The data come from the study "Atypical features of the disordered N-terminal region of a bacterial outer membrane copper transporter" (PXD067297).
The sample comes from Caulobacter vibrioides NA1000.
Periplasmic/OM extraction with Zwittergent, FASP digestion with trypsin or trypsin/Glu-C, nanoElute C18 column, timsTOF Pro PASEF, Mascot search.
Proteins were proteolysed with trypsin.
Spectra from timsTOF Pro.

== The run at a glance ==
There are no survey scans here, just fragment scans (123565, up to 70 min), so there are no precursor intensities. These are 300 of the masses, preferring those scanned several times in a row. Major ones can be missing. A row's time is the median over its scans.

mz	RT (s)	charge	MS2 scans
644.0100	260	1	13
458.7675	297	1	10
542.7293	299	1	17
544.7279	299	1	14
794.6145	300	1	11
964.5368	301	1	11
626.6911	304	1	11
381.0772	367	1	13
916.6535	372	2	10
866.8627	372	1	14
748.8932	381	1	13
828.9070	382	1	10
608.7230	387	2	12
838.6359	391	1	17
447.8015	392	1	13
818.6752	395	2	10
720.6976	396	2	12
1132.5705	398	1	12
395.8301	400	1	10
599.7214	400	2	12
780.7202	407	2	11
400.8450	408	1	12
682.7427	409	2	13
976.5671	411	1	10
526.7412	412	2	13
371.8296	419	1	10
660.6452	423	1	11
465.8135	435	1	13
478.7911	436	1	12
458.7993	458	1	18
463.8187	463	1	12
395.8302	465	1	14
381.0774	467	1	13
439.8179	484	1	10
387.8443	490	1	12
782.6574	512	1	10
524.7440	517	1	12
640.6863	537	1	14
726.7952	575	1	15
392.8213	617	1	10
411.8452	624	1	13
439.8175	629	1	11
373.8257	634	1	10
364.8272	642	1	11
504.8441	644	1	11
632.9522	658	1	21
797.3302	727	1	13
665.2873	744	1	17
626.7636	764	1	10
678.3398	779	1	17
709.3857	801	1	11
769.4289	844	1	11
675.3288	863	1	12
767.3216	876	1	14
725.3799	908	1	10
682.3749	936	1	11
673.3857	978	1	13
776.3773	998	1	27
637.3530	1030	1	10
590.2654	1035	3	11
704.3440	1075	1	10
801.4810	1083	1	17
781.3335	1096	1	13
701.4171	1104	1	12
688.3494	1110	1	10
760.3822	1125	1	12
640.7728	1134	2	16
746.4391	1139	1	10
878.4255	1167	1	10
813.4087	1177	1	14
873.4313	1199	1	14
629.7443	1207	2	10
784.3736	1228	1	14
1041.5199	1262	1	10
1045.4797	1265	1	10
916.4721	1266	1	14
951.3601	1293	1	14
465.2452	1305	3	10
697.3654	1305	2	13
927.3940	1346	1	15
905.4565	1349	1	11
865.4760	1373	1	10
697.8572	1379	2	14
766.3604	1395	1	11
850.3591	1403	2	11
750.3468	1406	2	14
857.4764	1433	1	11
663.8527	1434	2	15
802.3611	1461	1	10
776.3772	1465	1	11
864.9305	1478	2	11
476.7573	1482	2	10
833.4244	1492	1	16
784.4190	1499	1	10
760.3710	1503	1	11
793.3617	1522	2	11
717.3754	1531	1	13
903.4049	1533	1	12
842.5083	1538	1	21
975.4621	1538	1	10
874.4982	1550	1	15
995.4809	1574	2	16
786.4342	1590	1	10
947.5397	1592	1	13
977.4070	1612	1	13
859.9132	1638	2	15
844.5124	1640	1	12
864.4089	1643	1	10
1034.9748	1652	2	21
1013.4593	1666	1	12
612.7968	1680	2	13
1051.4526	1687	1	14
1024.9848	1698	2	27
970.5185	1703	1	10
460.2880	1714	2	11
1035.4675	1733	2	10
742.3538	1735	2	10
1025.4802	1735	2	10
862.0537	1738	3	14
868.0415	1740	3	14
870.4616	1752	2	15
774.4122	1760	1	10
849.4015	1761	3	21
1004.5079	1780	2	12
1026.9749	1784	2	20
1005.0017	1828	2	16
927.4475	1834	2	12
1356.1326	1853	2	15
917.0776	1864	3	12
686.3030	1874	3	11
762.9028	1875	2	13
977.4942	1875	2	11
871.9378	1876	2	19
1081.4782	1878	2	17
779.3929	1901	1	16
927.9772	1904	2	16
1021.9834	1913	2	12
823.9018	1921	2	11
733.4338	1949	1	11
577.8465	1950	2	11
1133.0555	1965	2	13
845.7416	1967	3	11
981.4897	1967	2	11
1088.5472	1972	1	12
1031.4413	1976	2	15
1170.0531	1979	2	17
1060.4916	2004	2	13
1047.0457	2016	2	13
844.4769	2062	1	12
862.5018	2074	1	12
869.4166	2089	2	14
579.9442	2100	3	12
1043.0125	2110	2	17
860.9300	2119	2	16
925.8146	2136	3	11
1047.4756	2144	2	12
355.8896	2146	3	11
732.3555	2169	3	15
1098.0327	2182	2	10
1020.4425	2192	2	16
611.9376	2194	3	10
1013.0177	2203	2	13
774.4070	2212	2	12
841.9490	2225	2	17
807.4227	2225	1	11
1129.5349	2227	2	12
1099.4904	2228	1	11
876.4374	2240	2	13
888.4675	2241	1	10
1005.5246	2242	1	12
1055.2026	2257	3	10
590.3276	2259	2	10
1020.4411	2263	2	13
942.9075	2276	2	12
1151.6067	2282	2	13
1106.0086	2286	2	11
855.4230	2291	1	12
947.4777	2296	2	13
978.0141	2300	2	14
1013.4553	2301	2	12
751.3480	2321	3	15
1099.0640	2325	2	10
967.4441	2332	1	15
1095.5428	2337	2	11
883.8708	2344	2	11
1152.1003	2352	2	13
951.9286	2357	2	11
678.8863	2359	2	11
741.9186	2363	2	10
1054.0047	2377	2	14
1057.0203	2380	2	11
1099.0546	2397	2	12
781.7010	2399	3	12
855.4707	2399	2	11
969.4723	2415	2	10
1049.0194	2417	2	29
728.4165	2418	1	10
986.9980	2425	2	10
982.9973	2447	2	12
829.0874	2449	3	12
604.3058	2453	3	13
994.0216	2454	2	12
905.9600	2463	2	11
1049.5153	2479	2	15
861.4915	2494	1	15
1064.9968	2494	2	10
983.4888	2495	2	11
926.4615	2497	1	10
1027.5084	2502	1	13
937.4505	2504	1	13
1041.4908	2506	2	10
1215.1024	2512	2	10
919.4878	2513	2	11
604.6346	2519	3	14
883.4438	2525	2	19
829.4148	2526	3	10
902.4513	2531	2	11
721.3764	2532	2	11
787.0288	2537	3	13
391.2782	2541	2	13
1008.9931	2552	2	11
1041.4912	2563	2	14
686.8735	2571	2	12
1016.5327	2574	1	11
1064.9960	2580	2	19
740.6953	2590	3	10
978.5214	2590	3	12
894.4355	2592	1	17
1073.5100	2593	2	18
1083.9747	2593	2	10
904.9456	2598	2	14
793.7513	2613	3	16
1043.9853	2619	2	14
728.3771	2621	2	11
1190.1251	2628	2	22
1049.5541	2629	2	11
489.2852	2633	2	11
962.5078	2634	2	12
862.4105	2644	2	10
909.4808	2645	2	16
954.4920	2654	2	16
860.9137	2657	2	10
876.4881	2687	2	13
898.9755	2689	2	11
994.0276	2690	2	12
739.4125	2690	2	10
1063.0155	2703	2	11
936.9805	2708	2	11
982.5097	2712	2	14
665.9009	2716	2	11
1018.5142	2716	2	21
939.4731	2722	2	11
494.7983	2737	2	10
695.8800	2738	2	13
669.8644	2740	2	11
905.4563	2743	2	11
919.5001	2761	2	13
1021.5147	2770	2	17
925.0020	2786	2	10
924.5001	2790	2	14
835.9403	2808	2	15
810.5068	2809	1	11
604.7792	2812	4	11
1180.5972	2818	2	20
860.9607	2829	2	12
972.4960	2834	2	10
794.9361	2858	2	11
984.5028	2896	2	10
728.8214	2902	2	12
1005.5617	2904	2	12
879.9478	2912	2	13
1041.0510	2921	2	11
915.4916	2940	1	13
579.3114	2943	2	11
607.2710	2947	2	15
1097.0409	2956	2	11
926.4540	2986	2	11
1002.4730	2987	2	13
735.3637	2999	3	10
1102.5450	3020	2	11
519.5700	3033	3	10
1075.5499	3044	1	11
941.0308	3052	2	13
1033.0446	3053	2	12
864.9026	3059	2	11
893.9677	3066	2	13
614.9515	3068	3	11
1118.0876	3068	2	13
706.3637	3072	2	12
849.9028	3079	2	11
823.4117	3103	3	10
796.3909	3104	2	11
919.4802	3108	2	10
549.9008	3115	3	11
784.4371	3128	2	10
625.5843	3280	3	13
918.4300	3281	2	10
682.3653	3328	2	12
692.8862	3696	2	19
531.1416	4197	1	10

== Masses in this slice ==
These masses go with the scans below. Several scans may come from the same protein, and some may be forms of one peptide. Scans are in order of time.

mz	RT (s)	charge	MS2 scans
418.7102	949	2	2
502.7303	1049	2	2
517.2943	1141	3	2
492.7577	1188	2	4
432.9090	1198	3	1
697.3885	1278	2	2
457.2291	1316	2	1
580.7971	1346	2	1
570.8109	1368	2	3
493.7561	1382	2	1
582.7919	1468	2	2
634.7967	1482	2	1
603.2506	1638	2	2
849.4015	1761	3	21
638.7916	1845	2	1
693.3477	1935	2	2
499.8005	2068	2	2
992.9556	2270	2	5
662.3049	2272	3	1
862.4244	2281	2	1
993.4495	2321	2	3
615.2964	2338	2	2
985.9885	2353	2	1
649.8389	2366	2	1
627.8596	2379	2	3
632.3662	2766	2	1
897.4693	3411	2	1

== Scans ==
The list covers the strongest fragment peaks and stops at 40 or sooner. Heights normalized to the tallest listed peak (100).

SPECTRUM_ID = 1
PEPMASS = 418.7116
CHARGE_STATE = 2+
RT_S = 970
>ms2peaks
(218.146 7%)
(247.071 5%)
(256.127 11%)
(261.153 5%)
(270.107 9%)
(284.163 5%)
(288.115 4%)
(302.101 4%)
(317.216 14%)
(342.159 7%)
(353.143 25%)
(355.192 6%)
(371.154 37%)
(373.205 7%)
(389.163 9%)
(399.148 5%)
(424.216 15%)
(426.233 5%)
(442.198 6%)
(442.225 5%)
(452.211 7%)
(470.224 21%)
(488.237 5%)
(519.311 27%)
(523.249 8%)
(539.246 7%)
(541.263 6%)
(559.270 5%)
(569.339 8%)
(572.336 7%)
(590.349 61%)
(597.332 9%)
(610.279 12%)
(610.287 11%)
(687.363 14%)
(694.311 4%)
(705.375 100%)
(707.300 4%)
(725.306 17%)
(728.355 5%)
Best match: MDATTVAK
Probability: 99%
Matched peaks:
y2 218.146
b2 247.071
y3 317.216
int ATTV 373.205
int DATT 389.163
y5 519.311
y6-H2O 572.336
y6 590.349
y7-H2O 687.363
y7 705.375
Likely interfering peptide: LDADYGGK (2+, m/z 419.70): y3 261.153, y4 424.216, y5 539.246, y6 610.279, y7 725.306

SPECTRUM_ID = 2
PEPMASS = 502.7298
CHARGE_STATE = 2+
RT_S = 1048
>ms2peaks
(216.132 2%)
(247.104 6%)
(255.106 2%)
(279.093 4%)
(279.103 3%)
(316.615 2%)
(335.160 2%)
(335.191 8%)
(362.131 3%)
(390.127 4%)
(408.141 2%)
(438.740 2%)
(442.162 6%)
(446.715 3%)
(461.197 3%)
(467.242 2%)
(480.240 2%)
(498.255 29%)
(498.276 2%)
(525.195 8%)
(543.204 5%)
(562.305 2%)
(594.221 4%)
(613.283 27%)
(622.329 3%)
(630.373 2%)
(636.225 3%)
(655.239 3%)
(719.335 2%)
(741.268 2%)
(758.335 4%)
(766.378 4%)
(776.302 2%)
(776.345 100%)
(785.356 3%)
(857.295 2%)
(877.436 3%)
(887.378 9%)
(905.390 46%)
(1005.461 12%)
Best match: VEYDYTSK
Probability: 99%
Matched peaks:
y2-H2O 216.132
y3 335.191
int EYD-H2O 390.127
int EYD 408.141
int YDY 442.162
y4-H2O 480.240
y4 498.255
int YDYT 543.204
y5 613.283
y6-H2O 758.335
y6 776.345
y7-H2O 887.378
y7 905.390

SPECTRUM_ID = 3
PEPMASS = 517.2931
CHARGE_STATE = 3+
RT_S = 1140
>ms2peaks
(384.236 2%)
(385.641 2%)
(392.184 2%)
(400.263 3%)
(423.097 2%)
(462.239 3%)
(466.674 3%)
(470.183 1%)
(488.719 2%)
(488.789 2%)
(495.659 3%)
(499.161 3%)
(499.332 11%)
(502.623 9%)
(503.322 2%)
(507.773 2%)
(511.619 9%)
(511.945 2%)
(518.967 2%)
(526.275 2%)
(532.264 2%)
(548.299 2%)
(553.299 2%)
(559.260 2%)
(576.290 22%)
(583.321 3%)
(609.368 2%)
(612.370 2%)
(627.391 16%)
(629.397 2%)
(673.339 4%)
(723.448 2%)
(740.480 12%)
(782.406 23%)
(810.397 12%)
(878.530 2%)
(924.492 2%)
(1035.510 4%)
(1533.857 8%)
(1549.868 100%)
Best match: RTFGNPHIQVKPR
Probability: 99%
Matched peaks:
y3 400.263
b4 462.239
y4 499.332
precursor-NH3 3+ 511.619
b9 2+ 526.275
b5-NH3 559.260
b5 576.290
y5 627.391
b6 673.339
y6-NH3 723.448
y6 740.480
a7 782.406
b7 810.397
precursor 1549.868

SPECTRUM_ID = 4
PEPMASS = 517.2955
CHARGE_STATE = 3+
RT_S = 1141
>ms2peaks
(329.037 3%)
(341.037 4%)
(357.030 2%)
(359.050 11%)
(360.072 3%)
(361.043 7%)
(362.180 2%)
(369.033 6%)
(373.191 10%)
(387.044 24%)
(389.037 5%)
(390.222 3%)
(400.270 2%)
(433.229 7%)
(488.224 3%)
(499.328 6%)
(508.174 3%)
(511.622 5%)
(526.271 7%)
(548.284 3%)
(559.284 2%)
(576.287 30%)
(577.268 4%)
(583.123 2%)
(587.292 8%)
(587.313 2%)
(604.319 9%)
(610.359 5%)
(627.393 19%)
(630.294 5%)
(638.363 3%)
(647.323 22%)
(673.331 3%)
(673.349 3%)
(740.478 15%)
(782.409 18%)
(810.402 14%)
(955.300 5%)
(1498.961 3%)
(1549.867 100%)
The same precursor as scan 3 and at about the same time. Shared peaks include scan 3's b5, b6, b7, b9 2+, y3, y4, y5 and y6.
Best match: RTFGNPHIQVKPR
Probability: 99%
Matched peaks:
y3 400.270
y4 499.328
precursor-NH3 3+ 511.622
b9 2+ 526.271
b5 576.287
y5-NH3 610.359
y5 627.393
y11-NH3 2+ 638.363
b6 673.349
y6 740.478
a7 782.409
b7 810.402
precursor 1549.867

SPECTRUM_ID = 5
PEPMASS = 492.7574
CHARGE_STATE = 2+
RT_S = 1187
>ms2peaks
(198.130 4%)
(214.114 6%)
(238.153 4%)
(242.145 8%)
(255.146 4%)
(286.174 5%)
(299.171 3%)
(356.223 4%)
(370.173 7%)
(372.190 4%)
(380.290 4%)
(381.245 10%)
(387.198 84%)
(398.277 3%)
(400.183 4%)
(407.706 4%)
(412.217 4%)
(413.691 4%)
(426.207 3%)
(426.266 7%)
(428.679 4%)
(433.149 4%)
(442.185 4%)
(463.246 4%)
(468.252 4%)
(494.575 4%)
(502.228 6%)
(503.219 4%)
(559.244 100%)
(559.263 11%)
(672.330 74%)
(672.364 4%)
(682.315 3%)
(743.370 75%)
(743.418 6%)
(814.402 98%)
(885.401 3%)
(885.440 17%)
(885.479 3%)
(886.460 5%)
Best match: VAAALGDPDR
Probability: 99%
Matched peaks:
b3 242.145
y3-NH3 370.173
y7 2+ 372.190
y3 387.198
a5 398.277
y8 2+ 407.706
b5 426.266
y4 502.228
y5 559.244
y6 672.330
y7 743.370
y8 814.402
y9 885.440

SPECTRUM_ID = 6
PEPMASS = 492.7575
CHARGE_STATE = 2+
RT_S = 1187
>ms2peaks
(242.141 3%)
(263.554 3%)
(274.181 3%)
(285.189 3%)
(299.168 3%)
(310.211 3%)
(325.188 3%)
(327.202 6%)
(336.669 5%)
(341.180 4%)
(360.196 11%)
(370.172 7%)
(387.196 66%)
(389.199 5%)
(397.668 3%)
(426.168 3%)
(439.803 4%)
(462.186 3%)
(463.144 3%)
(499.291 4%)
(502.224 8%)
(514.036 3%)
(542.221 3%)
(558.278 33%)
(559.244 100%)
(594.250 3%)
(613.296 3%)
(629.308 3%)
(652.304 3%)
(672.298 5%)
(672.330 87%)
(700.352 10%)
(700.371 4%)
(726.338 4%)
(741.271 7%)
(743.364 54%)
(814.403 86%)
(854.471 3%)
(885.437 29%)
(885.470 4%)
Same precursor as scan 5 and at about the same time. Recurring here: scan 5's y3, y4, y5, y6, y7, y8 and y9.
Best match: VAAALGDPDR
Probability: 99%
Matched peaks:
int AAAL 327.202
y6 2+ 336.669
y3-NH3 370.172
y3 387.196
y4 502.224
y5-NH3 542.221
y5 559.244
y6 672.330
y7-NH3 726.338
y7 743.364
y8 814.403
y9 885.437

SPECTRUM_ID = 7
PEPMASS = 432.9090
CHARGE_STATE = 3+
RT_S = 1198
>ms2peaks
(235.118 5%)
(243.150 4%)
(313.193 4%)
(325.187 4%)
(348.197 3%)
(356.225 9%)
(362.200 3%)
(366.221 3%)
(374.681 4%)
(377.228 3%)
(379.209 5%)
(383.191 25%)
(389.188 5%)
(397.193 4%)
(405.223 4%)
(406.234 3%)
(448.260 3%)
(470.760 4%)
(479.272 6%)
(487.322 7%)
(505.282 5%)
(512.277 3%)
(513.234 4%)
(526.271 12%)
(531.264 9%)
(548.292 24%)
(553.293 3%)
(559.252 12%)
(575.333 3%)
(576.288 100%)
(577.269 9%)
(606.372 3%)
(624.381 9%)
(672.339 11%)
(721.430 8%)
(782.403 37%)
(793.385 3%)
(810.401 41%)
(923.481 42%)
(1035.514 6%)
Against scan 3, the neutral mass is about 253.15 Da lighter. Recurring here: scan 3's b5, b7 and b9 2+. Moved by the same mass: that scan's y6 to 487.322 (y4 here).
Best match: RTFGNPHIQVK
Probability: 99%
Matched peaks:
int PH 235.118
a3 377.228
int HIQ 379.209
b7-NH3 2+ 397.193
b3 405.223
y4 487.322
b9 2+ 526.271
a5 548.292
b5 576.288
y5 624.381
y6 721.430
a7 782.403
b7 810.401
b8 923.481

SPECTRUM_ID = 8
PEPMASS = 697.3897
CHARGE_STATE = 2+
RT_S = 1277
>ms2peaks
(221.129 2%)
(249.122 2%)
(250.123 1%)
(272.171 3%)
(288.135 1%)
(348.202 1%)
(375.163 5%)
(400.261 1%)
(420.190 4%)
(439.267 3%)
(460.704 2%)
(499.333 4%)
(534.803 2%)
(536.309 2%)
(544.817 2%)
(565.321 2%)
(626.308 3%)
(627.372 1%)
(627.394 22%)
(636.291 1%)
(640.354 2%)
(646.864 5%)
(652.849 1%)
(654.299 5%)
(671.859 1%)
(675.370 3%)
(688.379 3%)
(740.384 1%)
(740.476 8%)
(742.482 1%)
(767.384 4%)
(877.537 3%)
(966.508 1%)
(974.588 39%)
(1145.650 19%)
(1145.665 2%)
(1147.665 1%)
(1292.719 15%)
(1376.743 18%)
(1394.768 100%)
Relative to scan 3, this peptide measures about 156.09 Da lighter. Recurring here: that scan's y3, y4, y5 and y6. Moved by the same mass: that scan's b5 to 420.190 (b4 here), b7 to 654.299 (b6 here).
Best match: TFGNPHIQVKPR
Probability: 99%
Matched peaks:
a2 221.129
b2 249.122
y2 272.171
b3-H2O 288.135
int PHI 348.202
y3 400.261
b4 420.190
y7 2+ 439.267
y4 499.333
y9-NH3 2+ 536.309
y9 2+ 544.817
a6 626.308
y5 627.394
b6-H2O 636.291
y11 2+ 646.864
b6 654.299
precursor-H2O 2+ 688.379
y6 740.476
b7 767.384
y7 877.537
y8 974.588
y10 1145.650
y11 1292.719

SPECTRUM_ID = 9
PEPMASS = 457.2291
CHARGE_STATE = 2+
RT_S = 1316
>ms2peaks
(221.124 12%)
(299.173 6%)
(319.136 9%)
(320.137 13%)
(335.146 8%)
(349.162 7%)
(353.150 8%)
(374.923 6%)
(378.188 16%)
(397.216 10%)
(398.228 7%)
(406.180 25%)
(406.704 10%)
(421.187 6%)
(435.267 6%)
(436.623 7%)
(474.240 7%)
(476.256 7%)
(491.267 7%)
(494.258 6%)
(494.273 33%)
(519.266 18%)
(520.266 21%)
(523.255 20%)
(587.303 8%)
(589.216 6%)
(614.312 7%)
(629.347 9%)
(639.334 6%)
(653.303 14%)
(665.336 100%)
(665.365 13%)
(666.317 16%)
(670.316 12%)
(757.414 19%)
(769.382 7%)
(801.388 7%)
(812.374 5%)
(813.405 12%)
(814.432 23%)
Relative to scan 8, this peptide measures about 480.32 Da lighter. Shifted by that mass, divided by the ion's charge: scan 8's y7 to 397.216 (y3 here), y8 to 494.273 (y4 here), y10 to 665.336 (y6 here), y11 2+ to 406.704 (y7 2+ here).
Best match: TFGNPHIQ
Probability: 95%
Matched peaks:
a2 221.124
b6-NH3 2+ 319.136
int NPH 349.162
y3 397.216
y7 2+ 406.704
y4 494.273
y6 665.336

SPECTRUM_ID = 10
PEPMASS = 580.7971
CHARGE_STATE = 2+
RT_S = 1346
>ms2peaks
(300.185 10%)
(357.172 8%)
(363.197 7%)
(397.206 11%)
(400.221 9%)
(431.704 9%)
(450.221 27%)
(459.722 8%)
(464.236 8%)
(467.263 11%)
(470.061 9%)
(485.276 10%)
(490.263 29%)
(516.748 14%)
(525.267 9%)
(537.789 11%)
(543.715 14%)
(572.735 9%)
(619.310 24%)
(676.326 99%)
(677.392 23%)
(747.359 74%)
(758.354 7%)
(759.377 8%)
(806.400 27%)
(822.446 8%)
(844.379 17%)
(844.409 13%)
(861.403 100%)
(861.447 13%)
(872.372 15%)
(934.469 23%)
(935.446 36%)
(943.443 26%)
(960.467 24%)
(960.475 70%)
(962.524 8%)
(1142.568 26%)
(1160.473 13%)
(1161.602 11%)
Best match: SLVNAGEESVR
Probability: 99%
Matched peaks:
b4-NH3 397.206
b5-H2O 467.263
b5 485.276
y4 490.263
b6-NH3 525.267
y5 619.310
y6 676.326
y7 747.359
y8-NH3 844.379
y8 861.403
y9-NH3 943.443
y9 960.475

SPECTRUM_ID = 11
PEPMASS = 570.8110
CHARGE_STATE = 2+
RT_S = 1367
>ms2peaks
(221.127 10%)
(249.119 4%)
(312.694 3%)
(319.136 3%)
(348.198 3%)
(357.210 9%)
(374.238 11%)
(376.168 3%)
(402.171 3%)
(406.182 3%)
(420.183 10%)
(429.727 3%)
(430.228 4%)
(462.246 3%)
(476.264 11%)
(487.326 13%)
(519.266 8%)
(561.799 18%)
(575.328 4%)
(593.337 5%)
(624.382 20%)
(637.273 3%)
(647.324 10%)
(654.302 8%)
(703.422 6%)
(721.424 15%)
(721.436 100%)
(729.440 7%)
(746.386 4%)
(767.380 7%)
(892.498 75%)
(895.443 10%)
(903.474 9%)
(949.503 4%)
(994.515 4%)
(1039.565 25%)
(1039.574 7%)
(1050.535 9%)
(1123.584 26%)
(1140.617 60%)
Relative to scan 7, the neutral mass is about 156.10 Da lighter. Recurring here: that scan's y4, y5 and y6. Shifted by that mass: that scan's b3 to 249.119 (b2 here), b5 to 420.183 (b4 here), b7 to 654.302 (b6 here), b8 to 767.380 (b7 here).
Best match: TFGNPHIQVK
Probability: 99%
Matched peaks:
a2 221.127
b2 249.119
y5 2+ 312.694
b6-NH3 2+ 319.136
y3-NH3 357.210
y3 374.238
b4-H2O 402.171
int GNPH 406.182
b4 420.183
int NPHI 462.246
int PHIQ 476.264
y4 487.326
precursor-H2O 2+ 561.799
int PHIQV 575.328
y5 624.382
b6-NH3 637.273
b6 654.302
y6 721.436
b7 767.380
y8 892.498
b8 895.443
b9 994.515
y9 1039.565
precursor 1140.617

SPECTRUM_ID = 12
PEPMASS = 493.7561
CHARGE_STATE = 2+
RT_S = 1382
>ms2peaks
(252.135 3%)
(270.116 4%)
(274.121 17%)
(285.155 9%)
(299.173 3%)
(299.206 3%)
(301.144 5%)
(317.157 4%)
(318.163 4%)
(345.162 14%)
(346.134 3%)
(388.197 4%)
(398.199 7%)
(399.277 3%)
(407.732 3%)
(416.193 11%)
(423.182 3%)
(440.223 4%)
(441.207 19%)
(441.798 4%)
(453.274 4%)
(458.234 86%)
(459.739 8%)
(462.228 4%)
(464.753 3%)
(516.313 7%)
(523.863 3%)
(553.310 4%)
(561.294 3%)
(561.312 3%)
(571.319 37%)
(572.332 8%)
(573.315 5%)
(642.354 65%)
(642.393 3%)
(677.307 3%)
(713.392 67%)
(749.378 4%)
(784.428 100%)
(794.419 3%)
Best match: AMAAALPADR
Probability: 99%
Matched peaks:
b3 274.121
b4 345.162
a5 388.197
b5 416.193
y4-H2O 440.223
y4-NH3 441.207
y4 458.234
y5-H2O 553.310
y5 571.319
y6 642.354
y7 713.392
y8 784.428

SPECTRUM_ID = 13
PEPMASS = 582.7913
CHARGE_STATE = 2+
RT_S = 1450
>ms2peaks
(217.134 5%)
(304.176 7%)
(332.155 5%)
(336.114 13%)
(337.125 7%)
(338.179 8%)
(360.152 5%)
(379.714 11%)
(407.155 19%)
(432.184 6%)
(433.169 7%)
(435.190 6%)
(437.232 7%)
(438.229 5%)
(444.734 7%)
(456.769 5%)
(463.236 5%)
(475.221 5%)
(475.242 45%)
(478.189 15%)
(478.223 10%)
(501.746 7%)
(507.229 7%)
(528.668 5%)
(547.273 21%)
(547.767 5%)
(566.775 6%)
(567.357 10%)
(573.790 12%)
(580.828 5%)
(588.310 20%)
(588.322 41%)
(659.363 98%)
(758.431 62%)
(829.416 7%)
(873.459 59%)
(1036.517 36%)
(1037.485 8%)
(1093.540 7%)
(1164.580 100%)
Best match: AGYDVAIHYR
Probability: 99%
Matched peaks:
y2 338.179
y6 2+ 379.714
b4 407.155
y7 2+ 437.232
y3 475.242
y9 2+ 547.273
precursor-H2O 2+ 573.790
y4 588.322
y5 659.363
y6 758.431
y7 873.459
y8 1036.517
y9 1093.540
precursor 1164.580

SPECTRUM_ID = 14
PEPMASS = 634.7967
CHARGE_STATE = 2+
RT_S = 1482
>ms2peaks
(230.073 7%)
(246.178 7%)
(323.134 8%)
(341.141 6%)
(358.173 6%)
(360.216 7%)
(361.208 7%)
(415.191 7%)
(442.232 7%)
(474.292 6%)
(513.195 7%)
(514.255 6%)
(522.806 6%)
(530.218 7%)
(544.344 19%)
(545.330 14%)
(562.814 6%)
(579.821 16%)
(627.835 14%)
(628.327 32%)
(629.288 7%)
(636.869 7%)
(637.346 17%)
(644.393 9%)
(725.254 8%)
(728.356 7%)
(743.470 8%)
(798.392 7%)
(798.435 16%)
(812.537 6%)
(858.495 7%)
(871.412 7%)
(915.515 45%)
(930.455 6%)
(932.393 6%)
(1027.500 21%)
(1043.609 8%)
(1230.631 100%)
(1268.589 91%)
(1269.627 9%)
Best match: no reliable match

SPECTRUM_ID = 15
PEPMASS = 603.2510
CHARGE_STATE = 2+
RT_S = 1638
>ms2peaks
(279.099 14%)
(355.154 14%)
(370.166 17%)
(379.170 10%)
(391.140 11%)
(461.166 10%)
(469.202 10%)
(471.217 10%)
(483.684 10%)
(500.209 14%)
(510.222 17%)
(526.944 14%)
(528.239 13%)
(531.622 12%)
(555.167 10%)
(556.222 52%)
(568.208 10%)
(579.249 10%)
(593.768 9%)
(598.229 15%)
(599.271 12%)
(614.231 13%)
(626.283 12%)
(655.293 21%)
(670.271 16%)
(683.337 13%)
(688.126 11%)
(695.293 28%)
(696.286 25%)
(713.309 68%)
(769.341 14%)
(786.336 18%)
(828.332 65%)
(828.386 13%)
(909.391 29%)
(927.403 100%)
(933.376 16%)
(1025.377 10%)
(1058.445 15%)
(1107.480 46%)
Best match: SANPEDVDVME
Probability: 99%
Matched peaks:
y2 279.099
b4 370.166
int PEDVD 556.222
b6 614.231
int PEDVDV 655.293
b7-H2O 695.293
b7-NH3 696.286
b7 713.309
b8 828.332
b9-H2O 909.391
b9 927.403
y8 933.376
b10 1058.445

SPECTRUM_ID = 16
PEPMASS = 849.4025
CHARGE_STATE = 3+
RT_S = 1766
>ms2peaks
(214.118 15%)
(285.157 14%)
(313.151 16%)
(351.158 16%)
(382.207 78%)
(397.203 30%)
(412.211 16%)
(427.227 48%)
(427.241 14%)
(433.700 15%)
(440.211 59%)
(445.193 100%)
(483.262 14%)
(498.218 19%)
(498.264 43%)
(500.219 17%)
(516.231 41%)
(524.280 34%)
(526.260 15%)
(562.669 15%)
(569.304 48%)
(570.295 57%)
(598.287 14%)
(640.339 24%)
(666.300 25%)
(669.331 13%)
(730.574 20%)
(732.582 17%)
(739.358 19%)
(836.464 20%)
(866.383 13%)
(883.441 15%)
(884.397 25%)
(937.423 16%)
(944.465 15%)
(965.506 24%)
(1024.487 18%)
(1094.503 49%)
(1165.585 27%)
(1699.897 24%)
Best match: unassigned

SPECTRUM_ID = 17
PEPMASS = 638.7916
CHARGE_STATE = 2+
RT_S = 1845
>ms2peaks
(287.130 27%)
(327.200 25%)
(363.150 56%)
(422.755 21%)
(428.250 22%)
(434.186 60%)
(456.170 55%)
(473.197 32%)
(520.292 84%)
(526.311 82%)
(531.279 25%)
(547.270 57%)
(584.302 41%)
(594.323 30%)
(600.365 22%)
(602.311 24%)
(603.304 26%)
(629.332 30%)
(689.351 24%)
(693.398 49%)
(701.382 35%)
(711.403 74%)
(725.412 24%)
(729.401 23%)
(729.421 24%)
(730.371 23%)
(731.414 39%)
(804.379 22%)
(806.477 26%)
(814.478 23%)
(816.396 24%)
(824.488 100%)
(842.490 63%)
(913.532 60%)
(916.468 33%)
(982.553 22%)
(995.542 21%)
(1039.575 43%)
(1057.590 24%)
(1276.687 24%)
Best match: NVIFNTDPQND
Probability: 60%
Matched peaks:
b3 327.200
y4-NH3 456.170
y4 473.197
b6 689.351
b7 804.379

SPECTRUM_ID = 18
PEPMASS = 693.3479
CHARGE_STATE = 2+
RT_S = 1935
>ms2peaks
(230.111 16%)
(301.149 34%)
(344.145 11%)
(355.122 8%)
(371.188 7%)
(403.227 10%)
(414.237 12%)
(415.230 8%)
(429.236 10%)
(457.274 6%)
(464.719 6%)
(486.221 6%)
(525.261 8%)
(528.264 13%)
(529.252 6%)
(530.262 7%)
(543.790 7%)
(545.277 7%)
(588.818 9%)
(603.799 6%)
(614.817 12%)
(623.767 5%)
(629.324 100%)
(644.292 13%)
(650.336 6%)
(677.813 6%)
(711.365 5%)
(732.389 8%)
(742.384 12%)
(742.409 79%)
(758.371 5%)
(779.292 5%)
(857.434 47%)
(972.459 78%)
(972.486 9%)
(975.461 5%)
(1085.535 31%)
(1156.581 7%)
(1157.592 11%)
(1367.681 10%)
Best match: SAAALDDLPEVER
Probability: 99%
Matched peaks:
b3 230.111
b4 301.149
int LDD 344.145
y3 403.227
b5 414.237
b6 529.252
y5 629.324
b7 644.292
y6 742.409
y7 857.434
y8 972.459
y9 1085.535
y10 1156.581

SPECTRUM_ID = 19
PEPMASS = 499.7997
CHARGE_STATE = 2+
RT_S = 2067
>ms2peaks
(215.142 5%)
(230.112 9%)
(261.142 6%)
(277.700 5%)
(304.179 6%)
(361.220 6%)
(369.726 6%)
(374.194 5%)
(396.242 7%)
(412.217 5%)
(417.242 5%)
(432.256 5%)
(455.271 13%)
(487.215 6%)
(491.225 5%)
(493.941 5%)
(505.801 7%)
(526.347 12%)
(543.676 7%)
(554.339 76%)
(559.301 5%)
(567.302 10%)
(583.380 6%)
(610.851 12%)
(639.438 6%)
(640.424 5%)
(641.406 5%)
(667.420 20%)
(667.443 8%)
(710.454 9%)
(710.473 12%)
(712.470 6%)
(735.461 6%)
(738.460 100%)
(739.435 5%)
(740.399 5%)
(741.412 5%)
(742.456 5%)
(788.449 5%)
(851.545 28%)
Best match: RIGQVLALE
Probability: 99%
Matched peaks:
y2 261.142
b7-NH3 2+ 361.220
b4 455.271
a5 526.347
b5 554.339
b6 667.420
b7 738.460
b8 851.545

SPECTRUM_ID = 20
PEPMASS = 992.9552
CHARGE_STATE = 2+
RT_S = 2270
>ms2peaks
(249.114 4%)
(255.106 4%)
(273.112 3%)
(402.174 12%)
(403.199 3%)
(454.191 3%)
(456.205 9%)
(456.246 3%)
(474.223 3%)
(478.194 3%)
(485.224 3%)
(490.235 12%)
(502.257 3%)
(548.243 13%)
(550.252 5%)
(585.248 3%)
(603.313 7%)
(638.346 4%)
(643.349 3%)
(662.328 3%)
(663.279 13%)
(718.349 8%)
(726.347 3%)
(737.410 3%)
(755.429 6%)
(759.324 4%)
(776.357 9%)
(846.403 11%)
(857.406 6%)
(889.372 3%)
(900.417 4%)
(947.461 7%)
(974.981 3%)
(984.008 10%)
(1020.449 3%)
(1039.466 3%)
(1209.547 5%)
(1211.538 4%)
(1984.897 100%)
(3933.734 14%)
Best match: NASFQDIDFTGADISNNR
Probability: 99%
Matched peaks:
b3-H2O 255.106
b4-H2O 402.174
y3 403.199
y9 2+ 474.223
int SFQD 478.194
y4 490.235
b5 548.243
y5 603.313
b6 663.279
y6 718.349
b7-NH3 759.324
b7 776.357
y8 846.403
y16 2+ 900.417
y9 947.461
b9-H2O 1020.449
y11 1209.547
precursor 1984.897

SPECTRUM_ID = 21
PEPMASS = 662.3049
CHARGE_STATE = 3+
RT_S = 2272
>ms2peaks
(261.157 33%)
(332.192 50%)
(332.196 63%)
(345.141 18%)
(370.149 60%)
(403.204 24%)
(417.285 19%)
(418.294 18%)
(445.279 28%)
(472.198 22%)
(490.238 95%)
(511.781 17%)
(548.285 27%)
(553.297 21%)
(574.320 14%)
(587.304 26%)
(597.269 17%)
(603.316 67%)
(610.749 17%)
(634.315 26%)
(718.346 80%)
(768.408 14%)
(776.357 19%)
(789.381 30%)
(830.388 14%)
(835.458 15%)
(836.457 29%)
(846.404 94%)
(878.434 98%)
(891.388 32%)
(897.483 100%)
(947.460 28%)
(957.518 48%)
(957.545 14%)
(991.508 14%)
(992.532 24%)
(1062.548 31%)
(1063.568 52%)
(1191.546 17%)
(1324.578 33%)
The same neutral mass as scan 20, in a different charge state and at about the same time. The peaks in common include scan 20's b7, y3, y4, y5, y6, y8 and y9.
Best match: NASFQDIDFTGADISNNR
Probability: 99%
Matched peaks:
int TGAD 345.141
y3 403.204
y4 490.238
y5 603.316
y6 718.346
b7 776.357
y7 789.381
y8 846.404
b8 891.388
y9 947.460
y11-H2O 1191.546

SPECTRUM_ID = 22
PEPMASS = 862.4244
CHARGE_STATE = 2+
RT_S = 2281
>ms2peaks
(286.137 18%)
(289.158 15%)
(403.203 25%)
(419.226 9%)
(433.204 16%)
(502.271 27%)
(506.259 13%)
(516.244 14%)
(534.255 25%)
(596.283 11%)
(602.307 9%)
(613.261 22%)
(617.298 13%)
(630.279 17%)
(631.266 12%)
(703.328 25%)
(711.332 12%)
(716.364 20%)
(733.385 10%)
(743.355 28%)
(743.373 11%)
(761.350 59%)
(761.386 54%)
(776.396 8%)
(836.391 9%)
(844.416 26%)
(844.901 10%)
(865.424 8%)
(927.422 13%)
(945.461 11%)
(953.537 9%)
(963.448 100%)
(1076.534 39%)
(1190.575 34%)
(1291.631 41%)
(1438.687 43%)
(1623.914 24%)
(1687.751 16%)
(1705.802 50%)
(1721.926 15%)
Best match: DGLFTNLTTGSDVNNR
Probability: 90%
Matched peaks:
b3 286.137
y2 289.158
y3 403.203
int GLFT 419.226
b4 433.204
y4 502.271
a5 506.259
b5-H2O 516.244
b5 534.255
y5 617.298
b6-H2O 630.279
b6-NH3 631.266
y13-NH3 2+ 711.332
a7 733.385
b7-H2O 743.373
y7 761.350
b7 761.386
y14 2+ 776.396
b8-H2O 844.416
b9-H2O 945.461
y9 963.448
y10 1076.534
y11 1190.575
y12 1291.631
y13 1438.687

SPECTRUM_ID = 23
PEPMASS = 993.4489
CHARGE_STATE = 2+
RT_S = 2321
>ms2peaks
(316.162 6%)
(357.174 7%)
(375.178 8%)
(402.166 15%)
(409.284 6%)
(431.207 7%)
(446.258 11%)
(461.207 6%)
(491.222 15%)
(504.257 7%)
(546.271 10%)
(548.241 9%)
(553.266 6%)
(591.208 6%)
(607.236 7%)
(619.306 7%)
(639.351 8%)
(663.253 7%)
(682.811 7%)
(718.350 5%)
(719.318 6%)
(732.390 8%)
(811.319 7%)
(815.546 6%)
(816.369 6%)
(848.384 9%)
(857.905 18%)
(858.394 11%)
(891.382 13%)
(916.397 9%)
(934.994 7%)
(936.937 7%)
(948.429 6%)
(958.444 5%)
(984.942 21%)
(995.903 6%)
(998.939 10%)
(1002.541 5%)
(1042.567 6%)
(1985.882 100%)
Best match: NASFQDIDFTGADISNN(+0.98)R
Probability: 45%
Other candidates: NASFQDIDFTGADISN(+0.98)NR (25%)
The peaks do not settle the modification site.
Matched peaks (best match):
b4-H2O 402.166
y4 491.222
b5 548.241
y6 719.318
y15-H2O 2+ 848.384
b8 891.382
y9 948.429
precursor-NH3 2+ 984.942

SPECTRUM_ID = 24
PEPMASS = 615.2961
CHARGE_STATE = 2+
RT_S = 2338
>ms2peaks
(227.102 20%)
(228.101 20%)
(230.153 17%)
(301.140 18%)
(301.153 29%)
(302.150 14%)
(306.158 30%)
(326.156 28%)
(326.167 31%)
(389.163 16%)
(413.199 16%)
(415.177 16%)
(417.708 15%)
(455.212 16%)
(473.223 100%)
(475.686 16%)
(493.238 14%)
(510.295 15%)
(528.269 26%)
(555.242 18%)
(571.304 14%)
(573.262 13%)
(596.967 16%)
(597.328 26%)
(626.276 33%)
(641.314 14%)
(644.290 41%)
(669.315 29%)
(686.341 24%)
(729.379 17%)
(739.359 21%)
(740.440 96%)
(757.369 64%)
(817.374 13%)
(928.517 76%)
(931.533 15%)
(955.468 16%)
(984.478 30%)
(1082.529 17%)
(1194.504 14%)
Compared with scan 18, the neutral mass is about 156.10 Da lighter. Recurring here: that scan's b4 and b7. Shifted by that mass: that scan's y5 to 473.223 (y4 here).
Best match: SAAALDDLPEVE
Probability: 85%
Matched peaks:
b4 301.153
y4-H2O 455.212
y4 473.223
b7-H2O 626.276
b7 644.290
a8 729.379
b8-H2O 739.359
b8 757.369
b11 1082.529

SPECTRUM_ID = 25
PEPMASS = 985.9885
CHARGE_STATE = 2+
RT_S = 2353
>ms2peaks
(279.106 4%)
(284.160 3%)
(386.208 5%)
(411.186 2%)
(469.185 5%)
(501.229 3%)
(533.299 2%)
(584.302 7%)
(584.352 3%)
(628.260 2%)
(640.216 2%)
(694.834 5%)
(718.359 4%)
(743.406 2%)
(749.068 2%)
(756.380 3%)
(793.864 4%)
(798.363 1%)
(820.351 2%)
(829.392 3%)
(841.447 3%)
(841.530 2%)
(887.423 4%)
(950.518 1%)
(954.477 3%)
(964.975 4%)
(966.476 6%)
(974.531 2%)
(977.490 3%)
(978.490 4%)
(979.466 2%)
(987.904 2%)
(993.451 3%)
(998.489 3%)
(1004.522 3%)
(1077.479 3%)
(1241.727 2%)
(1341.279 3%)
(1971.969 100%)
Best match: no peptide assigned

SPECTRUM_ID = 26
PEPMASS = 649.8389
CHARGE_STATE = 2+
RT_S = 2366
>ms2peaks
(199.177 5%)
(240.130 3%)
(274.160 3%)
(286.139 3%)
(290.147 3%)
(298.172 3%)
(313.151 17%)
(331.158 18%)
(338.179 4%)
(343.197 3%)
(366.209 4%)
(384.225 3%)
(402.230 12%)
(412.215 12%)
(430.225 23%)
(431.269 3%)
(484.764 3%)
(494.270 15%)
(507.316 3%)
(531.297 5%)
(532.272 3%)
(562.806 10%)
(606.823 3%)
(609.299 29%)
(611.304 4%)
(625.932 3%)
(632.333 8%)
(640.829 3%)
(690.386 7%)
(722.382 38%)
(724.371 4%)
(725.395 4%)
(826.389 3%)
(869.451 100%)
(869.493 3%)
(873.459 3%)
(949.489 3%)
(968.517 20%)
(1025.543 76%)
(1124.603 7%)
Best match: SSVGVFIDGVYR
Probability: 99%
Matched peaks:
int IDG 286.139
b4-H2O 313.151
b4 331.158
y2 338.179
int SVGV 343.197
b5-H2O 412.215
b5 430.225
y8 2+ 484.764
y4 494.270
y10 2+ 562.806
y5 609.299
precursor-H2O 2+ 640.829
b7 690.386
y6 722.382
y7 869.451
y8 968.517
y9 1025.543
y10 1124.603

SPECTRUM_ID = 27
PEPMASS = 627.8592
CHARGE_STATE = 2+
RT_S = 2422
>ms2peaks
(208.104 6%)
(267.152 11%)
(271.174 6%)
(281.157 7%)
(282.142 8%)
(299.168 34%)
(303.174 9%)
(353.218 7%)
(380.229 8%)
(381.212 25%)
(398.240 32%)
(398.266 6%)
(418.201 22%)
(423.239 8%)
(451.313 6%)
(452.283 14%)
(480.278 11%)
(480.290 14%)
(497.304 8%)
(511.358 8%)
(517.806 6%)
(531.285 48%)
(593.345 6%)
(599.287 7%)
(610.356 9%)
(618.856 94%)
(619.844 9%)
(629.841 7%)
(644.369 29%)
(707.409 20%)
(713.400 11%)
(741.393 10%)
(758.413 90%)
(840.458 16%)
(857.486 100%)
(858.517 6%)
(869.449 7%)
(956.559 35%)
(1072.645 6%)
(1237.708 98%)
Best match: QGLVVNLIDQR
Probability: 99%
Matched peaks:
a3 271.174
b3-H2O 281.157
b3-NH3 282.142
b3 299.168
y2 303.174
b4-H2O 380.229
b4-NH3 381.212
b4 398.240
y3 418.201
b5-NH3 480.278
b5 497.304
y4 531.285
b6-H2O 593.345
precursor-H2O 2+ 618.856
y5 644.369
b7-NH3 707.409
y6-NH3 741.393
y6 758.413
y7-NH3 840.458
y7 857.486
y8 956.559

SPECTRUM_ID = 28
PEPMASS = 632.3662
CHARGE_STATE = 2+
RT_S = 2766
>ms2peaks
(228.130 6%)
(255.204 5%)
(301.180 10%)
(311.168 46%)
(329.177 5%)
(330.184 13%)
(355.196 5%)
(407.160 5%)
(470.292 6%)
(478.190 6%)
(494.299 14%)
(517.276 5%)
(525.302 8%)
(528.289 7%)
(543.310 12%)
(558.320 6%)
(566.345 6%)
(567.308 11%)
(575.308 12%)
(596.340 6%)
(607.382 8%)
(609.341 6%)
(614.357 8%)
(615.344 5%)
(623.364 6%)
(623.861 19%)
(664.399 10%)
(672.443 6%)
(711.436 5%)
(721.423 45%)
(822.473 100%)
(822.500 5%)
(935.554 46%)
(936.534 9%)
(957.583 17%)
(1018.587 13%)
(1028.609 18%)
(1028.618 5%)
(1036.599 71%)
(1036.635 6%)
Best match: NLTLTGGLAYLK
Probability: 99%
Matched peaks:
b3-H2O 311.168
b3 329.177
y4 494.299
b5-H2O 525.302
b5 543.310
y11-H2O 2+ 566.345
y5 607.382
precursor-H2O 2+ 623.364
precursor-NH3 2+ 623.861
y6 664.399
y7 721.423
y8 822.473
y9 935.554
y10-H2O 1018.587
y10 1036.599

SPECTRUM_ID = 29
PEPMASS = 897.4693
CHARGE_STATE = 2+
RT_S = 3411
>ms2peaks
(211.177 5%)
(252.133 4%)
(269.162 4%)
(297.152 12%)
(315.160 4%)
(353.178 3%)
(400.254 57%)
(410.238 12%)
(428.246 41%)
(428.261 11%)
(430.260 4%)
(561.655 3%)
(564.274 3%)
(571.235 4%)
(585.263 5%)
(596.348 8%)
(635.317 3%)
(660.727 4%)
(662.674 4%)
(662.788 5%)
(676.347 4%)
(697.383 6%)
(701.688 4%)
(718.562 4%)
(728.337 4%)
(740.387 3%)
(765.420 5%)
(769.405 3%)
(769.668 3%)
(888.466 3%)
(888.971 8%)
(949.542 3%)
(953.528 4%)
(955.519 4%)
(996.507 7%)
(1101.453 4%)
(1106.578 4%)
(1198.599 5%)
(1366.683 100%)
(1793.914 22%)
Best match: GLSGLPATTIADIIADHE
Probability: 80%
Matched peaks:
b4-H2O 297.152
b4 315.160
a5 400.254
b5-H2O 410.238
b5 428.246
b7 596.348
y12 2+ 635.317
b8 697.383
y14 2+ 740.387
precursor-H2O 2+ 888.466
precursor-NH3 2+ 888.971
y9 996.507
y11 1198.599
y13 1366.683
precursor 1793.914

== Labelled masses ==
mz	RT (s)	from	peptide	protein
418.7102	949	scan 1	MDATTVAK	DUF3126 domain-containing protein (A0A0H3C9V5)
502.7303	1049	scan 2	VEYDYTSK	TonB-dependent receptor (A0A0H3C705)
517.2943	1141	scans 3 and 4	RTFGNPHIQVKPR	DUF3126 domain-containing protein (A0A0H3C9V5)
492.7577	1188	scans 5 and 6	VAAALGDPDR	Conserved hypothetical membrane protein (A0A0H3CCG6)
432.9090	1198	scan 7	RTFGNPHIQVK	DUF3126 domain-containing protein (A0A0H3C9V5)
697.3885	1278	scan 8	TFGNPHIQVKPR	DUF3126 domain-containing protein (A0A0H3C9V5)
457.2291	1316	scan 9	TFGNPHIQ	DUF3126 domain-containing protein (A0A0H3C9V5)
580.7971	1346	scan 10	SLVNAGEESVR	TonB-dependent receptor (A0A0H3C705)
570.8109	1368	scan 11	TFGNPHIQVK	DUF3126 domain-containing protein (A0A0H3C9V5)
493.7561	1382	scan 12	AMAAALPADR	SDR pteridine reductase (A0A0H3C5D6)
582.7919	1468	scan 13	AGYDVAIHYR	SDR pteridine reductase (A0A0H3C5D6)
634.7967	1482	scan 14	unassigned	-
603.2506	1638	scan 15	SANPEDVDVME	TonB-dependent receptor (A0A0H3C705)
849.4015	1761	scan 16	unassigned	-
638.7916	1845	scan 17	NVIFNTDPQND (uncertain)	TonB-dependent receptor (A0A0H3C705), if the peptide is right
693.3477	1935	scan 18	SAAALDDLPEVER	TonB-dependent receptor (A0A0H3C705)
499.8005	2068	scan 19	RIGQVLALE	SDR pteridine reductase (A0A0H3C5D6)
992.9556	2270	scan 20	NASFQDIDFTGADISNNR	TonB-dependent receptor (A0A0H3C705)
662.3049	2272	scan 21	NASFQDIDFTGADISNNR	TonB-dependent receptor (A0A0H3C705)
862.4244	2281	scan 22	DGLFTNLTTGSDVNNR	TonB-dependent receptor (A0A0H3C705)
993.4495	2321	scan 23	NASFQDIDFTGADISNN(+0.98)R (only a guess)	TonB-dependent receptor (A0A0H3C705), if the peptide is right
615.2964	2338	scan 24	SAAALDDLPEVE	TonB-dependent receptor (A0A0H3C705)
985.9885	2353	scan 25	unassigned	-
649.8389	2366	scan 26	SSVGVFIDGVYR	TonB-dependent receptor (A0A0H3C705)
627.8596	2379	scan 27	QGLVVNLIDQR	SDR pteridine reductase (A0A0H3C5D6)
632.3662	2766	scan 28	NLTLTGGLAYLK	TonB-dependent receptor (A0A0H3C705)
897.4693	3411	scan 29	GLSGLPATTIADIIADHE (uncertain)	Conserved hypothetical membrane protein (A0A0H3CCG6), if the peptide is right

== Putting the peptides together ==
- Scans 1, 3, 4, 7, 8, 9 and 11: 6 peptides of DUF3126 domain-containing protein (CCNA_02732, A0A0H3C9V5). These scans cover residues 1-8 and 15-27 of its 68 residues.
- Scans 2, 10, 15, 18, 20, 21, 22, 24, 26 and 28: 9 peptides of TonB-dependent receptor (CCNA_01042, A0A0H3C705). These scans cover residues 108-119, 122-134, 206-221, 326-343, 474-485, 601-611, 646-656 and 746-753 of its 831 residues. Scans 17 and 23 may belong here too.
- Scans 12, 13, 19 and 27: 4 peptides of SDR pteridine reductase (CCNA_00422, A0A0H3C5D6). These scans cover residues 15-23, 27-36 and 122-142 of its 250 residues.